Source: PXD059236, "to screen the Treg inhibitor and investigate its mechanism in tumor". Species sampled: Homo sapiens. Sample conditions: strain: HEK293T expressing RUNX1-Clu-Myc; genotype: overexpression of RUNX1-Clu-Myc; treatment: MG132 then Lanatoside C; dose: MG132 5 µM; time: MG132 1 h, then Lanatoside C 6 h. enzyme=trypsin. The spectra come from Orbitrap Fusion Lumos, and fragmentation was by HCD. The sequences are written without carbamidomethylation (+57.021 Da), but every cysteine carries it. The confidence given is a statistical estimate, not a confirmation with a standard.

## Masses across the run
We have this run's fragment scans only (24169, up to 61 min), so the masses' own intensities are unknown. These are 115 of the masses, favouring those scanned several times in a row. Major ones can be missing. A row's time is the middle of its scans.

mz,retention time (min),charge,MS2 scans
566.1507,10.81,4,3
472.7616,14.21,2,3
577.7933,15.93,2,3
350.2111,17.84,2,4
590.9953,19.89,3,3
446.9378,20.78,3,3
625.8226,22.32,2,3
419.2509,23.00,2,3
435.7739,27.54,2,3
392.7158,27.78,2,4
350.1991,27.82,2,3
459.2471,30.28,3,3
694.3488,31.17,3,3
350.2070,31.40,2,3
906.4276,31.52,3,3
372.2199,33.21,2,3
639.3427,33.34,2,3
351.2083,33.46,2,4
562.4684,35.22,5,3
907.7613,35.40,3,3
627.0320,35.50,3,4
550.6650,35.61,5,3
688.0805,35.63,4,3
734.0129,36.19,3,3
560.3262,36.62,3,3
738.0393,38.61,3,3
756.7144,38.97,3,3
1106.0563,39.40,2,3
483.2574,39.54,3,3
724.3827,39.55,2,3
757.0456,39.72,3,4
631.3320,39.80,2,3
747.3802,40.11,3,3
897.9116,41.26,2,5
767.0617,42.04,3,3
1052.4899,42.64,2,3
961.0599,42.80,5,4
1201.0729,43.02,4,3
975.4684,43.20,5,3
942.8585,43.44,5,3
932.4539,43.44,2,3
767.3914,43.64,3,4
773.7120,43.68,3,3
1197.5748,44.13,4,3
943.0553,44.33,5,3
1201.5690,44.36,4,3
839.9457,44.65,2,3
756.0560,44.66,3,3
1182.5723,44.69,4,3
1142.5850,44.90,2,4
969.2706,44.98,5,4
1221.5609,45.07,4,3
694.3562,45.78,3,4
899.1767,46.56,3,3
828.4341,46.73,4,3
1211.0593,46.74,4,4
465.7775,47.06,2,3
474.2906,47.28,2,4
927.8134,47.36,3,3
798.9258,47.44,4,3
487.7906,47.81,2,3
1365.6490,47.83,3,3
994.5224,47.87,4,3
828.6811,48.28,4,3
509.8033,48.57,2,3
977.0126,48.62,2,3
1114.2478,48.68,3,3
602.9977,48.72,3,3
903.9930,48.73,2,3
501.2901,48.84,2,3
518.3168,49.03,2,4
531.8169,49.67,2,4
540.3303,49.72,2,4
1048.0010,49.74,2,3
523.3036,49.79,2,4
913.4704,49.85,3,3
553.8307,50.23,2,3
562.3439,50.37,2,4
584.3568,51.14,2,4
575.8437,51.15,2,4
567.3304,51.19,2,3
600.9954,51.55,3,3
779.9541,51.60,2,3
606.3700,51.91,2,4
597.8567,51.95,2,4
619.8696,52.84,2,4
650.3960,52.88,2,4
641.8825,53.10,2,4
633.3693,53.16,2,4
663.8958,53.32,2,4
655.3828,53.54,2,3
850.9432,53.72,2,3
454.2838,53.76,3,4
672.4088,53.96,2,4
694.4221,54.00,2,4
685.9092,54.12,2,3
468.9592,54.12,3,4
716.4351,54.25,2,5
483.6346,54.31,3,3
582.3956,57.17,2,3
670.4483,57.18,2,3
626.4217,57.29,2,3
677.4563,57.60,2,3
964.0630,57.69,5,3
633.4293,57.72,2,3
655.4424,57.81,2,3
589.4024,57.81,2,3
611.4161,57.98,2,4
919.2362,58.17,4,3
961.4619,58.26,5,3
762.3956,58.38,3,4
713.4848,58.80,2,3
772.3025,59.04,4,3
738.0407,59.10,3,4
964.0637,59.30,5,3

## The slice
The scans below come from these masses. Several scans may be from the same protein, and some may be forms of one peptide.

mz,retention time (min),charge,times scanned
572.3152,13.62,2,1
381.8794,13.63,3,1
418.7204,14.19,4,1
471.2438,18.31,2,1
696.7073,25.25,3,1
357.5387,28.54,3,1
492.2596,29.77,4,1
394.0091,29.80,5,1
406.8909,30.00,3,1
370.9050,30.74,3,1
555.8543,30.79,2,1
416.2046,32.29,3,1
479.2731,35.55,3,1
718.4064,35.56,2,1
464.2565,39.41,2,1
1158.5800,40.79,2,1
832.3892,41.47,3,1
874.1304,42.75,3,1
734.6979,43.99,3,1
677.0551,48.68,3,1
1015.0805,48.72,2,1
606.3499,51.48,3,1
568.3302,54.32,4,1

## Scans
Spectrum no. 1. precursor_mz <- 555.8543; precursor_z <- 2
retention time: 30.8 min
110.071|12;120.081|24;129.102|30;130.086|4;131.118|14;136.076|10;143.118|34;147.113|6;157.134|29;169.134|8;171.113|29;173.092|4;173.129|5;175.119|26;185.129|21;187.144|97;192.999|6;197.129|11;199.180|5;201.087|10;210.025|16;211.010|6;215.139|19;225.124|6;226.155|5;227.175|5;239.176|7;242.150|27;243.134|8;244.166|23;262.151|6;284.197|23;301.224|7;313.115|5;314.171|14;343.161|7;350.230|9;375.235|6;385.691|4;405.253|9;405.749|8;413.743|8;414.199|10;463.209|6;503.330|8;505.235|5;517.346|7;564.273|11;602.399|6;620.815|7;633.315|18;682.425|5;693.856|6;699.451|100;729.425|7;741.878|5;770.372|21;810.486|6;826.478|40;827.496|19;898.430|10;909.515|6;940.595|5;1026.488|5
Sequence: GLLQPVKLSR - 0.99
From: Nucleolar protein 6 (NOL6, Q9H6R4)
Assigned peaks:
143.12: a2
171.11: b2
175.12: y1
262.15: y2
284.20: b3
350.23: y6++
375.24: y3
405.25: y7-H2O++
405.75: y7-NH3++
503.33: y4
602.40: y5
682.43: y6-NH3
699.45: y6
810.49: y7-NH3
940.60: y8

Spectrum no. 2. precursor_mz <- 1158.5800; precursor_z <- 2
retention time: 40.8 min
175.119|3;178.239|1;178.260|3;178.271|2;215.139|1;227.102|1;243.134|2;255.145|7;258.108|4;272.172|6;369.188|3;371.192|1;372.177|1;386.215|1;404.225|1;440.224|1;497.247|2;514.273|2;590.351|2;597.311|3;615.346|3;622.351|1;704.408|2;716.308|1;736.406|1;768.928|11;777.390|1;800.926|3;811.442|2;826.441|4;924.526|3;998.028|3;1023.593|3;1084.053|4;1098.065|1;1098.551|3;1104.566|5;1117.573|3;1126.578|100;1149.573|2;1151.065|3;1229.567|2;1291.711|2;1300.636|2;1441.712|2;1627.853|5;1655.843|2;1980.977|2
Sequence: AGELTEDEVERVITIM[Oxidation]QNPR - 0.99
From: Small ribosomal subunit protein uS13 (RPS18, P62269)
Assigned peaks:
175.12: y1
255.15: y2-NH3
258.11: b3
272.17: y2
369.19: y3-NH3
371.19: b4
386.22: y3
497.25: y4-NH3
514.27: y4
590.35: y10-CH4SO++
597.31: y5-CH4SO
622.35: y10++
704.41: y12-CH4SO++
716.31: b7
736.41: y12++
768.93: y13-CH4SO++
800.93: y13++
811.44: y7-CH4SO
924.53: y8-CH4SO
1023.59: y9-CH4SO
1126.58: parent-CH4SO++
1149.57: parent-H2O++
1229.57: b11
1441.71: b13
1627.85: a15
1655.84: b15
1980.98: b18-CH4SO

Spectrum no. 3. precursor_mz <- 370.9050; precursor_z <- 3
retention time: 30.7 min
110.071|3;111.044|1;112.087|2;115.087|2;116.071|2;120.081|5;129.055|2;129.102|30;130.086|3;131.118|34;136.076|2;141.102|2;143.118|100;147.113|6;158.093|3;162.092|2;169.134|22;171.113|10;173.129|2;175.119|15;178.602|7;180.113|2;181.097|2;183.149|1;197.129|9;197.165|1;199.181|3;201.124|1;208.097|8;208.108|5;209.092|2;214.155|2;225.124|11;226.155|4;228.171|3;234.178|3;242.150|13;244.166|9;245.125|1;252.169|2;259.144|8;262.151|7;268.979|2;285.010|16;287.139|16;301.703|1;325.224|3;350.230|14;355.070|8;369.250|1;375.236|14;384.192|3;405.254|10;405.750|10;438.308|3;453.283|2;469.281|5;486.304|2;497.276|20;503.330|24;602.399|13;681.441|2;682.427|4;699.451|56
Same neutral mass as scan 1, at another charge and at about the same time. Recurring here: scan 1's b2, y1, y2, y3, y4, y5, y6 and y6++.
Sequence: GLLQPVKLSR - 0.99
From: Nucleolar protein 6 (NOL6, Q9H6R4)
Assigned peaks:
112.09: imm. R-NH3
143.12: a2
158.09: y1-NH3
169.13: int. PV-CO
171.11: b2
173.13: int. LS-CO
175.12: y1
197.13: int. PV
201.12: int. LS
214.16: int. LQ-CO
228.17: int. VK
242.15: int. LQ
245.13: y2-NH3
252.17: y4++
262.15: y2
301.70: y5++
325.22: int. PVK
350.23: y6++
375.24: y3
405.25: y7-H2O++
405.75: y7-NH3++
438.31: int. PVKL
453.28: int. QPVK
486.30: y4-NH3
503.33: y4
602.40: y5
681.44: y6-H2O
682.43: y6-NH3
699.45: y6

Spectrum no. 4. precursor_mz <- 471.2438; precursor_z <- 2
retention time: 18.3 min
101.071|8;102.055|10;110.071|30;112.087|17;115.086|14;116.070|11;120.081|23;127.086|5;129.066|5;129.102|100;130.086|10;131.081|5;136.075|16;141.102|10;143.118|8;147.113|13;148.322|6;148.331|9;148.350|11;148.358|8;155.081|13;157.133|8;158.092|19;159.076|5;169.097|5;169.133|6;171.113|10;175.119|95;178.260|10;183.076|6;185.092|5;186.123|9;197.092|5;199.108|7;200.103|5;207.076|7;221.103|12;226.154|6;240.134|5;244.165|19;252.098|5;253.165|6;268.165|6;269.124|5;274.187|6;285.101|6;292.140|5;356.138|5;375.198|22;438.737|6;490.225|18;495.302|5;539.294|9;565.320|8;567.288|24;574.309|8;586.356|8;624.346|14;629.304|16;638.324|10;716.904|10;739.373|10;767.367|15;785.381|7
Sequence: [Gln->pyro-Glu]-QAIRDAER - 0.99
From: Cell division cycle 5-like protein (CDC5L, Q99459)
Assigned peaks:
101.07: imm. Q
102.06: imm. E
112.09: imm. R-NH3
155.08: a2
158.09: y1-NH3
175.12: y1
183.08: b2
268.17: a3
375.20: y3
490.23: y4
539.29: a5
567.29: b5
629.30: y5-NH3
638.32: b6
739.37: a7
767.37: b7

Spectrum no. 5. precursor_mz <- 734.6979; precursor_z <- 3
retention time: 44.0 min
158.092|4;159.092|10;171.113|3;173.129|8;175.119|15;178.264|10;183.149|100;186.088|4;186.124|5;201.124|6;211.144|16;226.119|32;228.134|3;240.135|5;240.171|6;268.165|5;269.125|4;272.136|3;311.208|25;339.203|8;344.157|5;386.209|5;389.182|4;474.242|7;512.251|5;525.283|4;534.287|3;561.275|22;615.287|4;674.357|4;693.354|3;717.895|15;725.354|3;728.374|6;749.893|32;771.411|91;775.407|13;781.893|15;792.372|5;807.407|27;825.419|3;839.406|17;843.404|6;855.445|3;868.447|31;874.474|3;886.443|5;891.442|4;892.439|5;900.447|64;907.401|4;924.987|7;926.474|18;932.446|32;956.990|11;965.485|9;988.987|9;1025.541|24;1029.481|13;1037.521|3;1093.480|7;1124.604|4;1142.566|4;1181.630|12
Sequence: AGPIWDLRLM[Oxidation]M[Oxidation]DPLSGQNR - 0.99
From: Heterogeneous nuclear ribonucleoprotein R (HNRNPR, O43390)
Assigned peaks:
158.09: y1-NH3
159.09: imm. W
175.12: y1
226.12: b3
268.17: int. GPI
272.14: y2-NH3
311.21: a4
339.20: b4
386.21: y7++
474.24: y4
512.25: int. PIWD
525.28: b5
561.28: y5
674.36: y6
693.35: y12-CH4SO++
725.35: y12++
749.89: y13-CH4SO++
771.41: y7
781.89: y13++
807.41: y14-CH4SO++
839.41: y14++
886.44: y8
900.45: y15-CH4SO++
932.45: y15++
956.99: y16-CH4SO++
988.99: y16++
1037.52: y17++

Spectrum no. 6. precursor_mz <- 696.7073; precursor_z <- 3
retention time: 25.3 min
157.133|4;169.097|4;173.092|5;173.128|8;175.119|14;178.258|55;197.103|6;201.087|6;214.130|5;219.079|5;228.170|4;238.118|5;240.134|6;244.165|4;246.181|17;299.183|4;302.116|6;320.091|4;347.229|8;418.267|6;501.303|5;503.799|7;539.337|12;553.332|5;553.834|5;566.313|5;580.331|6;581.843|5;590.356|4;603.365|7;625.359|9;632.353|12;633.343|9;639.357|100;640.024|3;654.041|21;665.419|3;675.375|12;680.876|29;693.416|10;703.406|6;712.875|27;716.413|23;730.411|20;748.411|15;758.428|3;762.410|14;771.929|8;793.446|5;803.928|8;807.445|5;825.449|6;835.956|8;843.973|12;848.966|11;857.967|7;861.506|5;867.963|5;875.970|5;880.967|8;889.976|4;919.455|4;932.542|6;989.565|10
Sequence: GRLNRLPAAGVGDM[Oxidation]VM[Oxidation]ATVK - 0.99
From: Large ribosomal subunit protein uL14 (RPL23, P62829)
Assigned peaks:
197.10: b2-NH3
214.13: b2
228.17: y2-H2O
240.13: int. PAA
246.18: y2
299.18: b5++
320.09: int. GDM[Oxidation]
347.23: y3
418.27: y4
501.30: y5-CH4SO
503.80: b10++
553.33: b11++
553.83: b11++ isotope
580.33: b5-NH3
581.84: b12++
639.36: b13++
675.38: parent-CH4SO+++
693.42: b6-NH3
712.88: b14++
762.41: b15++
861.51: b8-NH3
919.46: y9-CH4SO
932.54: b9-NH3
989.57: b10-NH3

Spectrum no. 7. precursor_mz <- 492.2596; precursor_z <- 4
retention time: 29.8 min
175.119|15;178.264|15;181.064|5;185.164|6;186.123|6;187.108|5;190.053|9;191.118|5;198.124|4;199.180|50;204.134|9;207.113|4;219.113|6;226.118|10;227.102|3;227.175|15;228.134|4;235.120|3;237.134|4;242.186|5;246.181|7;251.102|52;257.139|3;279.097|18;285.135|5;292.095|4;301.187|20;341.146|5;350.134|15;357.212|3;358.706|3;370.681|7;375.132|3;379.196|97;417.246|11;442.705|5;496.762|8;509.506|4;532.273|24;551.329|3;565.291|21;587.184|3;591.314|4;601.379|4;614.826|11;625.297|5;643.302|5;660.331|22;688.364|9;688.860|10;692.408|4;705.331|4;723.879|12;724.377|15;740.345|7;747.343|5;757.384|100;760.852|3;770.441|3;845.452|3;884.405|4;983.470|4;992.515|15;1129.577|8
Sequence: LKDYAFVHFEDRGAAVK - 0.99
From: Heterogeneous nuclear ribonucleoprotein R (HNRNPR, O43390)
Assigned peaks:
242.19: b2
246.18: y2
357.21: b3
358.71: y7++
496.76: y9++
565.29: y10++
591.31: b5
601.38: y6
614.83: y11++
688.36: y12++
688.86: y12++ isotope
723.88: y13++
724.38: y13++ isotope
845.45: y8
992.52: y9
1129.58: y10

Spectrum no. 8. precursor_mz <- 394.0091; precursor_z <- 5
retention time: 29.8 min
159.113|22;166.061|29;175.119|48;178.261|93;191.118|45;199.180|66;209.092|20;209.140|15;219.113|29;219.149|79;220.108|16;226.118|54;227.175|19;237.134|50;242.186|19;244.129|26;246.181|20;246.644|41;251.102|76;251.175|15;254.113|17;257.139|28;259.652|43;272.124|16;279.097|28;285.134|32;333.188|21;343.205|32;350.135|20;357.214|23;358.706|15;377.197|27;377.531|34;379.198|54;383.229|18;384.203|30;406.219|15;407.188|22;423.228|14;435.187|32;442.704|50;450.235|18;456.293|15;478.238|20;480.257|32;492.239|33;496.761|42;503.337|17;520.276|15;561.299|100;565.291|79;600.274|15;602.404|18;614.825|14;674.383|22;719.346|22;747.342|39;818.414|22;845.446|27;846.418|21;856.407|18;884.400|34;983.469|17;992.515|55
Same neutral mass as scan 7, at another charge and at about the same time. The peaks in common include scan 7's b3, y2, y7++, y8, y9, y9++, y10++ and y11++.
Sequence: LKDYAFVHFEDRGAAVK - 0.99
From: Heterogeneous nuclear ribonucleoprotein R (HNRNPR, O43390)
Assigned peaks:
159.11: y3++
242.19: b2
246.18: y2
350.14: int. DYA
357.21: b3
358.71: y7++
377.20: y10+++
377.53: y10+++ isotope
384.20: int. FVH
423.23: y8++
496.76: y9++
520.28: b4
565.29: y10++
614.83: y11++
845.45: y8
992.52: y9

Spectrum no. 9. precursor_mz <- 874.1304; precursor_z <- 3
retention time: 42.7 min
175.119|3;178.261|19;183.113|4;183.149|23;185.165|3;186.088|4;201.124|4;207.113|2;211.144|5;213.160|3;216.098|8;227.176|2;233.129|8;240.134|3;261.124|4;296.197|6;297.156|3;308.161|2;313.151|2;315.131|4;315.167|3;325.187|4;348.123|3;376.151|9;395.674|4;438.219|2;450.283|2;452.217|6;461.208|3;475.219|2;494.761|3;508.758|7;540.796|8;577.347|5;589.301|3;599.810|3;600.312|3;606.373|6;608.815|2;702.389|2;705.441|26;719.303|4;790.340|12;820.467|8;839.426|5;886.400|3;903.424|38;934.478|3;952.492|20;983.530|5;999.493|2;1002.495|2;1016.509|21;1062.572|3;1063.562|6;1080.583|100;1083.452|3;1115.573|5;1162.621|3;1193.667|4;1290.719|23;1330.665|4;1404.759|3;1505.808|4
Sequence: no reliable match

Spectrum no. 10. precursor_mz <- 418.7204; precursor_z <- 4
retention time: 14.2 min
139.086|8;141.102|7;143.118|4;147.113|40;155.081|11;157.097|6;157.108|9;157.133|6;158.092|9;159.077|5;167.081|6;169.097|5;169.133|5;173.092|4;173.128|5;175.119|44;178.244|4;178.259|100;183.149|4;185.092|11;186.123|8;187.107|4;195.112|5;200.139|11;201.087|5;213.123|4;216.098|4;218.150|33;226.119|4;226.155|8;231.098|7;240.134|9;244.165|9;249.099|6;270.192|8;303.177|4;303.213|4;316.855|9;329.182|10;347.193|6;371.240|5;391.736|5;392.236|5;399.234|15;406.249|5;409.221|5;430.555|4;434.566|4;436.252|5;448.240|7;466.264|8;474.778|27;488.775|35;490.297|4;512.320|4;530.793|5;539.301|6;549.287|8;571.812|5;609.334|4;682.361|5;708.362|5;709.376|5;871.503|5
Sequence: RLEINRGHM[Oxidation]TTEAK - 0.99
From: Cell division cycle 5-like protein (CDC5L, Q99459)
Assigned peaks:
147.11: y1
200.14: y2-H2O
218.15: y2
270.19: b2
329.18: y3-H2O
347.19: y3
371.24: a3
391.74: b6++
399.23: b3
448.24: y4
488.78: b8++
512.32: b4
549.29: y5
609.33: b5-NH3

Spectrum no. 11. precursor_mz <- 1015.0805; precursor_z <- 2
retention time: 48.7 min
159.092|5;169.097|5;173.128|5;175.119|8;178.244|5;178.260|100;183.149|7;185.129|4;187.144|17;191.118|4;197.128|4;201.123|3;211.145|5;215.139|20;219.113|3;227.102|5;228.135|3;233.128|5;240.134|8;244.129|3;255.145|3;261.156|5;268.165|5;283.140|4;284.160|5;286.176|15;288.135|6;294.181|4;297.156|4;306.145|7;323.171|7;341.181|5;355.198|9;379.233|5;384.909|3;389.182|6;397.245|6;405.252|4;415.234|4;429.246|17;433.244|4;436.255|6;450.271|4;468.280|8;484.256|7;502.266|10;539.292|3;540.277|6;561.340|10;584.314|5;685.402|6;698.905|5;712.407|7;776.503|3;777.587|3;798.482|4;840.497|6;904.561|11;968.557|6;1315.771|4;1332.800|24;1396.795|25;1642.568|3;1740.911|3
Sequence: TLAFSIPILM[Oxidation]QLKQPANK - 0.90
From: Probable ATP-dependent RNA helicase DDX52 (DDX52, Q9Y2R4)
Assigned peaks:
187.14: a2
197.13: b2-H2O
215.14: b2
244.13: y2-NH3
261.16: y2
268.17: b3-H2O
283.14: int. PAN
286.18: b3
288.14: int. AFS-H2O
297.16: int. QPA
306.15: int. AFS
405.25: a4
415.23: b4-H2O
429.25: y4
433.24: b4
502.27: b5-H2O
540.28: y5-NH3
685.40: y6
698.91: y12++
712.41: b7-H2O
798.48: y7
1332.80: y12-CH4SO
1396.80: y12

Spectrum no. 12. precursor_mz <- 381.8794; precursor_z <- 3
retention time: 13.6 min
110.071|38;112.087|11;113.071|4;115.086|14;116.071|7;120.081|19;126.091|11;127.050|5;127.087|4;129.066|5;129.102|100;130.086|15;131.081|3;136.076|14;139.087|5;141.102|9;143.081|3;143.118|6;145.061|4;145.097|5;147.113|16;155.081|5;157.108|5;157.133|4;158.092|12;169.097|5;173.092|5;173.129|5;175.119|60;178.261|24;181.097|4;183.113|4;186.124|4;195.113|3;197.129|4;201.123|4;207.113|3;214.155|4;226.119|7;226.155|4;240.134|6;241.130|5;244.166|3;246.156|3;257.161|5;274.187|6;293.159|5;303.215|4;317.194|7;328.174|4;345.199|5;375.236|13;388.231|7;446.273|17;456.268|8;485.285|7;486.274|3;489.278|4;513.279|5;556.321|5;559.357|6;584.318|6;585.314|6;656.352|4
Sequence: TRPSAAATAAAR - 0.99
From: Nucleolar MIF4G domain-containing protein 1 (NOM1, Q5C9Z4)
Assigned peaks:
112.09: imm. R-NH3
157.11: y1-H2O
158.09: y1-NH3
175.12: y1
241.13: b2-NH3
246.16: y2
317.19: y3
388.23: y4
485.29: a5
489.28: y5
513.28: b5
556.32: a6
584.32: b6

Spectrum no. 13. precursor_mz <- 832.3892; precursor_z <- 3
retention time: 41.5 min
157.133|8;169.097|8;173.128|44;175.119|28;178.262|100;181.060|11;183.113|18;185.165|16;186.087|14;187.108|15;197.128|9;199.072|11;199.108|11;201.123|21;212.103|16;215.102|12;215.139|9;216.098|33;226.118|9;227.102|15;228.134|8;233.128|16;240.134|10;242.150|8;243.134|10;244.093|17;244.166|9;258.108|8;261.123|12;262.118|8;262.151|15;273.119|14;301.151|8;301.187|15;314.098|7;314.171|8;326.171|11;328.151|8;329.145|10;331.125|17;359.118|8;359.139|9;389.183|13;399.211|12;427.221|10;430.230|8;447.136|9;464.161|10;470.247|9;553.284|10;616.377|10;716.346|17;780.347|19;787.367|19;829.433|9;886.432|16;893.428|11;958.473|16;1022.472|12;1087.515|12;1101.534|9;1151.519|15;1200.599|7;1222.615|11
Sequence: LSEPNM[Oxidation]ASISGQLEELYM[Oxidation]AHSR - 0.90
From: Nucleolar MIF4G domain-containing protein 1 (NOM1, Q5C9Z4)
Assigned peaks:
173.13: a2
175.12: y1
183.11: b2-H2O
201.12: b2
262.15: y2
273.12: int. SGQ
359.14: int. PNM[Oxidation]
399.21: y3
427.22: b4
470.25: y4
553.28: y5-CH4SO
716.35: y6-CH4SO
780.35: y6
829.43: y7-CH4SO
893.43: y7
958.47: y8-CH4SO
1022.47: y8
1087.52: y9-CH4SO
1151.52: y9
1200.60: y10-CH4SO

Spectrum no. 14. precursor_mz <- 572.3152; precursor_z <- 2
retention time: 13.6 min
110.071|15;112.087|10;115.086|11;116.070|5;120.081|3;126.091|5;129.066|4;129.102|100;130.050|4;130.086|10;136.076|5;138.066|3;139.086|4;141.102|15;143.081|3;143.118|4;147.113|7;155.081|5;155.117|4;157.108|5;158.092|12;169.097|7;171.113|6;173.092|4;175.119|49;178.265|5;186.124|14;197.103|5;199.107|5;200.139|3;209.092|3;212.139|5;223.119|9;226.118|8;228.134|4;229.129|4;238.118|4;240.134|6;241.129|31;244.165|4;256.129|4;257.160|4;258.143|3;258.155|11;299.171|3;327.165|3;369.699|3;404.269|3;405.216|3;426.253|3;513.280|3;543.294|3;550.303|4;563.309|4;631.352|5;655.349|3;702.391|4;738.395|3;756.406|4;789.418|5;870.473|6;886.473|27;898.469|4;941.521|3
Sequence: TRPSAAATAAAR - 0.99
From: Nucleolar MIF4G domain-containing protein 1 (NOM1, Q5C9Z4)
Assigned peaks:
112.09: imm. R-NH3
157.11: y1-H2O
158.09: y1-NH3
175.12: y1
229.13: y2-NH3
238.12: int. PSA-H2O
241.13: b2-NH3
256.13: int. PSA
258.16: b2
327.17: int. PSAA
369.70: b8-H2O++
405.22: b9-H2O++
513.28: b5
543.29: y6-NH3
563.31: parent-H2O++
631.35: y7
655.35: b7
702.39: y8
738.40: b8-H2O
756.41: b8
789.42: y9
870.47: a10
886.47: y10
898.47: b10

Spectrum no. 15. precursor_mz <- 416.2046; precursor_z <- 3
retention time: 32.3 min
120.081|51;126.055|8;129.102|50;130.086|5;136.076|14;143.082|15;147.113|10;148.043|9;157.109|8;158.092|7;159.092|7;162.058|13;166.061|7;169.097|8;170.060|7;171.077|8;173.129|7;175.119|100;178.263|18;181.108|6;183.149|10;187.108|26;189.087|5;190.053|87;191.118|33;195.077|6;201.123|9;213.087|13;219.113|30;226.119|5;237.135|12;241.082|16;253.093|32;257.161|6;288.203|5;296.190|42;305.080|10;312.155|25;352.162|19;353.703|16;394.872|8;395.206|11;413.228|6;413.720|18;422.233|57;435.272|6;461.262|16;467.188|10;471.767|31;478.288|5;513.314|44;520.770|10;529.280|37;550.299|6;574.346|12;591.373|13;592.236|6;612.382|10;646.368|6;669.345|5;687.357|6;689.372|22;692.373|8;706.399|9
Sequence: [Acetyl]-M[Oxidation]DVHDLFRR - 0.99
From: Probable ATP-dependent RNA helicase DDX52 (DDX52, Q9Y2R4)
Assigned peaks:
120.08: imm. F
157.11: y1-H2O
158.09: y1-NH3
162.06: a1
175.12: y1
190.05: b1
237.14: int. VH
241.08: b2-CH4SO
253.09: int. HD
296.19: y4++
305.08: b2
352.16: int. DVH
353.70: y5++
394.87: parent-CH4SO+++
395.21: parent-CH4SO+++ isotope
413.23: y6-H2O++
413.72: y6-NH3++
422.23: y6++
461.26: y3-NH3
467.19: int. DVHD
471.77: y7++
478.29: y3
520.77: y8-NH3++
529.28: y8++
574.35: y4-NH3
591.37: y4
592.24: b5-CH4SO
689.37: y5-NH3
706.40: y5

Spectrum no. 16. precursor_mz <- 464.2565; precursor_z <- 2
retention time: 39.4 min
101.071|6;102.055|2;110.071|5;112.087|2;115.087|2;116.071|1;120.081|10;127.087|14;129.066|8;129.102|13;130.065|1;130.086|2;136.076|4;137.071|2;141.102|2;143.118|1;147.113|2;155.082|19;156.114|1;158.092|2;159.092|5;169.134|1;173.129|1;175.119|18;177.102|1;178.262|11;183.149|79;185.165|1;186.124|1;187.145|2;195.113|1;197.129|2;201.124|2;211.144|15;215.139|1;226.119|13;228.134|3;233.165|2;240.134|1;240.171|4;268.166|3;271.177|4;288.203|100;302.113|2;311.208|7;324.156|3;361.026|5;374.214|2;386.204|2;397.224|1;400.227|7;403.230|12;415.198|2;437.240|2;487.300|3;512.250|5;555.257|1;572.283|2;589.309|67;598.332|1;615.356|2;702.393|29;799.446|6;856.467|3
Against scan 5, this peptide measures about 1274.57 Da lighter. The peaks in common include scan 5's b3 and y1. Moved by the same mass, divided by the ion's charge: scan 5's y17++ to 400.23 (y6++ here).
Sequence: AGPIWDLR - 0.99
From: Heterogeneous nuclear ribonucleoprotein R (HNRNPR, O43390) (or a close relative)
Assigned peaks:
101.07: a2
112.09: imm. R-NH3
127.09: int. GP-CO
129.07: b2
155.08: int. GP
158.09: y1-NH3
159.09: imm. W
175.12: y1
183.15: int. PI-CO
211.14: int. PI
226.12: b3
268.17: int. GPI
271.18: y2-NH3
288.20: y2
302.11: int. WD
386.20: y3-NH3
397.22: int. PIW
400.23: y6++
403.23: y3
415.20: int. IWD
512.25: int. PIWD
572.28: y4-NH3
589.31: y4
702.39: y5
799.45: y6
856.47: y7

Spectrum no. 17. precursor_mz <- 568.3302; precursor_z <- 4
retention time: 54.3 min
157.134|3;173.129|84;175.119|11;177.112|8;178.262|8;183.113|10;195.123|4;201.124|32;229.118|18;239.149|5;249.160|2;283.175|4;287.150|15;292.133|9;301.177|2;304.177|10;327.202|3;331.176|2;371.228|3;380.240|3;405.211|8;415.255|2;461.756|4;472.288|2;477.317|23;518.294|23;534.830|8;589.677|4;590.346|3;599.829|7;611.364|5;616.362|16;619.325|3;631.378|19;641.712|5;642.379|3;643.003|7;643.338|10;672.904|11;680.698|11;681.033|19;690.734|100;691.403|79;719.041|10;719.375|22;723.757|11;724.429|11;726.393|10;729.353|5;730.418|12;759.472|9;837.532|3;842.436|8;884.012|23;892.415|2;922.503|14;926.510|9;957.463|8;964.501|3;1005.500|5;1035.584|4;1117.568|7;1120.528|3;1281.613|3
Sequence: TVFRPPLDIYDVLIRLSPR - 0.99
From: Nucleolar protein 6 (NOL6, Q9H6R4)
Assigned peaks:
173.13: a2
175.12: y1
183.11: b2-H2O
201.12: b2
229.12: int. LD
301.18: b5++
304.18: int. FR
472.29: y4
477.32: y8++
534.83: y9++
589.68: y15+++
611.36: y5-NH3
616.36: y10++
641.71: y16+++
672.90: y11++
690.73: y17+++
723.76: y18+++
730.42: y12++
837.53: y7-NH3
884.01: y15++
926.51: b8

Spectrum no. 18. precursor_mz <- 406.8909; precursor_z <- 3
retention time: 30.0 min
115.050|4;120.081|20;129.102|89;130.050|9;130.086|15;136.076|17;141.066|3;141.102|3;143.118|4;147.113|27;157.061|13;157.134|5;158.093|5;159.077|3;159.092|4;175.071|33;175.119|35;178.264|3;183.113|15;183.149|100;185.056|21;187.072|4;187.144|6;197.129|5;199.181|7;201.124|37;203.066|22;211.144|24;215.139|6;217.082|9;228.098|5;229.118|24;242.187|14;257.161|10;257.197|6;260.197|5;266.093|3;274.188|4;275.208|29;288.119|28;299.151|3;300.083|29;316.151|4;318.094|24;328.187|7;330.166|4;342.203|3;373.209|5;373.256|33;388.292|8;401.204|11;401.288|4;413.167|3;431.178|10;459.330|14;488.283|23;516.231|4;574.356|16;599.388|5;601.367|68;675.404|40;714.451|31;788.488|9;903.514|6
Sequence: DLSETASALLAK - 0.45
From: Peripheral-type benzodiazepine receptor-associated protein 1 (TSPOAP1, O95153), if the peptide is right
Assigned peaks:
129.10: y1-H2O
130.09: y1-NH3
147.11: y1
201.12: a2
229.12: b2
316.15: b3
903.51: y9

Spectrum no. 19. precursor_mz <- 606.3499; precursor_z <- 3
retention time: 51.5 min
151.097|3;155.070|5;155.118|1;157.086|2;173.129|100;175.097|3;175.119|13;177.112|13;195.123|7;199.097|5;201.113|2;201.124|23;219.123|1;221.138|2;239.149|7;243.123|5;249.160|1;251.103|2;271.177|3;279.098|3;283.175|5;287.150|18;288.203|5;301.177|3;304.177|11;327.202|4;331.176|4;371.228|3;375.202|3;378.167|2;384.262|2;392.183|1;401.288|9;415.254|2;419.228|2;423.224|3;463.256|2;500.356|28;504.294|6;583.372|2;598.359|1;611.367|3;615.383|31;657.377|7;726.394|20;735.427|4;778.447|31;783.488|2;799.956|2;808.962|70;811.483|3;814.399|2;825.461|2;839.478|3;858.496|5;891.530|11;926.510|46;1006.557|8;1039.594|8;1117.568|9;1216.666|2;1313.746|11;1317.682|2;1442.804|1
Against scan 17, this peptide measures about 453.26 Da lighter. Recurring here: that scan's b2, b5++, b8 and y1. Shifted by that mass, divided by the ion's charge: that scan's y15++ to 657.38 (y11++ here).
Sequence: TVFRPPLDIYDVLIR - 0.99
From: Nucleolar protein 6 (NOL6, Q9H6R4)
Assigned peaks:
173.13: a2
175.12: y1
201.12: b2
251.10: int. YD-CO
271.18: y2-NH3
279.10: int. YD
288.20: y2
301.18: b5++
304.18: int. FR
378.17: int. YDV
384.26: y3-NH3
392.18: int. DIY
401.29: y3
423.22: int. PPLD
500.36: y4
504.29: b4
598.36: y5-NH3
615.38: y5
657.38: y11++
735.43: y12++
778.45: y6
783.49: a7
799.96: y13-H2O++
808.96: y13++
811.48: b7
858.50: y14++
891.53: y7
926.51: b8
1006.56: y8
1039.59: b9
1313.75: y11
1317.68: b11

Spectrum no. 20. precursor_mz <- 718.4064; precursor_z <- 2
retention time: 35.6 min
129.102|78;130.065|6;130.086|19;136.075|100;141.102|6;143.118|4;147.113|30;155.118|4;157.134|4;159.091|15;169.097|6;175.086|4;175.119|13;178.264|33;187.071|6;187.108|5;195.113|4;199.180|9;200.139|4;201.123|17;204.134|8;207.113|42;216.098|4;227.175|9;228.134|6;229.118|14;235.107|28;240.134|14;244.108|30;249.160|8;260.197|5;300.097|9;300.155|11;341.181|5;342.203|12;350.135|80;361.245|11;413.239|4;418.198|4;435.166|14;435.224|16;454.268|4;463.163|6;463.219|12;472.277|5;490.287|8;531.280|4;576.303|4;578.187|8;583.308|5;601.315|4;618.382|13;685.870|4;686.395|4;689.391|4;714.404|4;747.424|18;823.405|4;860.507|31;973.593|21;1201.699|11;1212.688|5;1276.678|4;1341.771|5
Sequence: YADLLLEKETLK - 0.99
From: Cell division cycle 5-like protein (CDC5L, Q99459)
Assigned peaks:
129.10: y1-H2O
130.09: y1-NH3
136.08: imm. Y
147.11: y1
187.07: int. AD
199.18: int. LL-CO
201.12: int. DL-CO
207.11: a2
227.18: int. LL
229.12: int. DL
235.11: b2
260.20: y2
300.16: int. ADL
342.20: int. DLL
350.14: b3
361.25: y3
413.24: int. ADLL
435.22: a4
463.22: b4
472.28: y4-H2O
490.29: y4
576.30: b5
618.38: y5
689.39: b6
747.42: y6
860.51: y7
973.59: y8
1201.70: y10

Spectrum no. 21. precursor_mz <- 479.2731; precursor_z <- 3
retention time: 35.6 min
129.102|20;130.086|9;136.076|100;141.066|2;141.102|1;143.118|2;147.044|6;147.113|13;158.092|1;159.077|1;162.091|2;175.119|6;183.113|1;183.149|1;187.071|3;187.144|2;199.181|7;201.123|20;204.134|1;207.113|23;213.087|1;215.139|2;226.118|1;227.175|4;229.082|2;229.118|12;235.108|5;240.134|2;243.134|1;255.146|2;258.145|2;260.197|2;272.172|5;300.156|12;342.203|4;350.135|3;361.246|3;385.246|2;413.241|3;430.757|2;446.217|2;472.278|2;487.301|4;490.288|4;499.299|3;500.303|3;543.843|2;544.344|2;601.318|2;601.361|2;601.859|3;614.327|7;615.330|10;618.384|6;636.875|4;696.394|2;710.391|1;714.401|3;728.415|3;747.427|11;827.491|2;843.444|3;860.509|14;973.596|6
The same neutral mass as scan 20, in a different charge state and at about the same time. Recurring here: that scan's y1, y2, y3, y4, y5, y6, y7 and y8.
Sequence: YADLLLEKETLK - 0.99
From: Cell division cycle 5-like protein (CDC5L, Q99459)
Assigned peaks:
129.10: y1-H2O
130.09: y1-NH3
136.08: imm. Y
147.11: y1
159.08: int. AD-CO
187.07: int. AD
187.14: int. TL-CO
199.18: int. LL-CO
201.12: int. DL-CO
207.11: a2
215.14: int. TL
227.18: int. LL
229.12: int. DL
235.11: b2
240.13: int. EK-H2O
243.13: int. LE
258.15: int. EK
260.20: y2
300.16: int. ADL
342.20: int. DLL
350.14: b3
361.25: y3
413.24: int. ADLL
430.76: y7++
472.28: y4-H2O
487.30: y8++
490.29: y4
543.84: y9++
544.34: y9++ isotope
601.36: y10++
618.38: y5
636.88: y11++
747.43: y6
860.51: y7
973.60: y8

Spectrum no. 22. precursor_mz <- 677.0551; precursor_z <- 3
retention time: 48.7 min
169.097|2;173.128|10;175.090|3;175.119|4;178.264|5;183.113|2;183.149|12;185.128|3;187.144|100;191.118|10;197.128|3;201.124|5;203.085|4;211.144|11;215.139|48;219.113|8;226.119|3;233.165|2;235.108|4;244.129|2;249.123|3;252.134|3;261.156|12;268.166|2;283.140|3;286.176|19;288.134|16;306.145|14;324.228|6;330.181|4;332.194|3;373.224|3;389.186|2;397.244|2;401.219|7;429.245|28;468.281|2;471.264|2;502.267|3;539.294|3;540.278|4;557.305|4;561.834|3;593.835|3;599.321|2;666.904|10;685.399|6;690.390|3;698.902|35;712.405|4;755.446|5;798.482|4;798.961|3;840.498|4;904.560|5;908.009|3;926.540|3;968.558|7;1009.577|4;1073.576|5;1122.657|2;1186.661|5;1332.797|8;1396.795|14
The same neutral mass as scan 11, in a different charge state and at about the same time. Recurring here: scan 11's b2, b3, y2, y4, y6, y7, y12 and y12++.
Sequence: TLAFSIPILM[Oxidation]QLKQPANK - 0.99
From: Probable ATP-dependent RNA helicase DDX52 (DDX52, Q9Y2R4)
Assigned peaks:
169.10: int. PA
173.13: int. SI-CO
183.11: int. SI-H2O
183.15: int. IP-CO
185.13: int. LA
187.14: a2
191.12: int. AF-CO
197.13: b2-H2O
201.12: int. SI
211.14: int. IP
215.14: b2
219.11: int. AF
226.12: int. QP
235.11: int. FS
244.13: y2-NH3
261.16: y2
268.17: b3-H2O
283.14: int. PAN
286.18: b3
288.13: int. AFS-H2O
306.15: int. AFS
324.23: int. IPI
332.19: y3
389.19: int. LM[Oxidation]Q
429.25: y4
471.26: int. PILM[Oxidation]
502.27: b5-H2O
540.28: y5-NH3
557.31: y5
561.83: y10-CH4SO++
593.84: y10++
599.32: int. PILM[Oxidation]Q
666.90: y12-CH4SO++
685.40: y6
690.39: y12-NH3++
698.90: y12++
712.41: b7-H2O
755.45: y13++
798.48: y7
798.96: y14++
908.01: y16++
926.54: y8
1009.58: y9-CH4SO
1073.58: y9
1122.66: y10-CH4SO
1186.66: y10
1332.80: y12-CH4SO
1396.80: y12

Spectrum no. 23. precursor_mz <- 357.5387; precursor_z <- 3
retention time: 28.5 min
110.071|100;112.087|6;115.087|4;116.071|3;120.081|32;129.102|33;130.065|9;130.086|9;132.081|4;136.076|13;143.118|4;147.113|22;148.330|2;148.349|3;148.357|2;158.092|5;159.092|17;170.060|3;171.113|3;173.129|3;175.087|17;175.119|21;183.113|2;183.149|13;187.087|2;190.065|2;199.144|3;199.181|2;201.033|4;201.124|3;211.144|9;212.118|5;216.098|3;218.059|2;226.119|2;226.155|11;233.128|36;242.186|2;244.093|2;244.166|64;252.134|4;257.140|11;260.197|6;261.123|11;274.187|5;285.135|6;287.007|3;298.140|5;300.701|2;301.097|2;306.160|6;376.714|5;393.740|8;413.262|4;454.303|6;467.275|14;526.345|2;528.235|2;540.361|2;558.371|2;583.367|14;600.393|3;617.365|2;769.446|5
Sequence: HFWGLRVR - 0.99
From: Small ribosomal subunit protein uS13 (RPS18, P62269)
Assigned peaks:
110.07: imm. H
112.09: imm. R-NH3
120.08: imm. F
143.12: int. GL-CO
158.09: y1-NH3
159.09: imm. W
171.11: int. GL
175.12: y1
257.14: a2
274.19: y2
285.14: b2
300.70: y5++
393.74: y6++
413.26: y3-NH3
467.28: y7++
526.35: y4-NH3
528.24: b4
583.37: y5-NH3
600.39: y5
769.45: y6-NH3

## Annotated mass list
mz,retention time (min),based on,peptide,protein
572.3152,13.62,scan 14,TRPSAAATAAAR,NOM1
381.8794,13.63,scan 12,TRPSAAATAAAR,NOM1
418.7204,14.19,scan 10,RLEINRGHM[Oxidation]TTEAK,CDC5L
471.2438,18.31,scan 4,[Gln->pyro-Glu]-QAIRDAER,CDC5L
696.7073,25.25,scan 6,GRLNRLPAAGVGDM[Oxidation]VM[Oxidation]ATVK,RPL23
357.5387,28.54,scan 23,HFWGLRVR,RPS18
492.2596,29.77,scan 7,LKDYAFVHFEDRGAAVK,HNRNPR
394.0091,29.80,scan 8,LKDYAFVHFEDRGAAVK,HNRNPR
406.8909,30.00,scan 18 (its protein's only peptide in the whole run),DLSETASALLAK (only a guess),"TSPOAP1, if the peptide is right (rests on one peptide)"
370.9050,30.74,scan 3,GLLQPVKLSR,NOL6
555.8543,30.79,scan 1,GLLQPVKLSR,NOL6
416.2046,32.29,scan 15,[Acetyl]-M[Oxidation]DVHDLFRR,DDX52
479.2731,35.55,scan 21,YADLLLEKETLK,CDC5L
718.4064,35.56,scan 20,YADLLLEKETLK,CDC5L
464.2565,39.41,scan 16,AGPIWDLR,HNRNPR (or a close relative)
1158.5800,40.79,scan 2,AGELTEDEVERVITIM[Oxidation]QNPR,RPS18
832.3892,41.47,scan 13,LSEPNM[Oxidation]ASISGQLEELYM[Oxidation]AHSR,NOM1
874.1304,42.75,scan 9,unknown,-
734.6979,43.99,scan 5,AGPIWDLRLM[Oxidation]M[Oxidation]DPLSGQNR,HNRNPR
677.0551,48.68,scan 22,TLAFSIPILM[Oxidation]QLKQPANK,DDX52
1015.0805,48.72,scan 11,TLAFSIPILM[Oxidation]QLKQPANK,DDX52
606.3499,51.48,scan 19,TVFRPPLDIYDVLIR,NOL6
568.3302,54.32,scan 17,TVFRPPLDIYDVLIRLSPR,NOL6

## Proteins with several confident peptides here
- Scans 1, 3, 17 and 19: 3 peptides of Nucleolar protein 6 (NOL6, Q9H6R4). These scans cover residues 48-57 and 999-1017 of its 1146 residues.
- Scans 2 and 23: 2 peptides of Small ribosomal subunit protein uS13 (RPS18, P62269). These scans cover residues 56-75 and 125-132 of its 152 residues.
- Scans 4, 10, 20 and 21: 3 peptides of Cell division cycle 5-like protein (CDC5L, Q99459). These scans cover residues 523-530, 695-708 and 788-799 of its 802 residues.
- Scans 5, 7, 8 and 16: 3 peptides of Heterogeneous nuclear ribonucleoprotein R (HNRNPR, O43390). These scans cover residues 188-206 and 373-389 of its 633 residues. 1 of the peptides could also come from a close relative.
- Scans 11, 15 and 22: 2 peptides of Probable ATP-dependent RNA helicase DDX52 (DDX52, Q9Y2R4). These scans cover residues 1-9 and 216-233 of its 599 residues.
- Scans 12, 13 and 14: 2 peptides of Nucleolar MIF4G domain-containing protein 1 (NOM1, Q5C9Z4). These scans cover residues 160-171 and 372-393 of its 860 residues.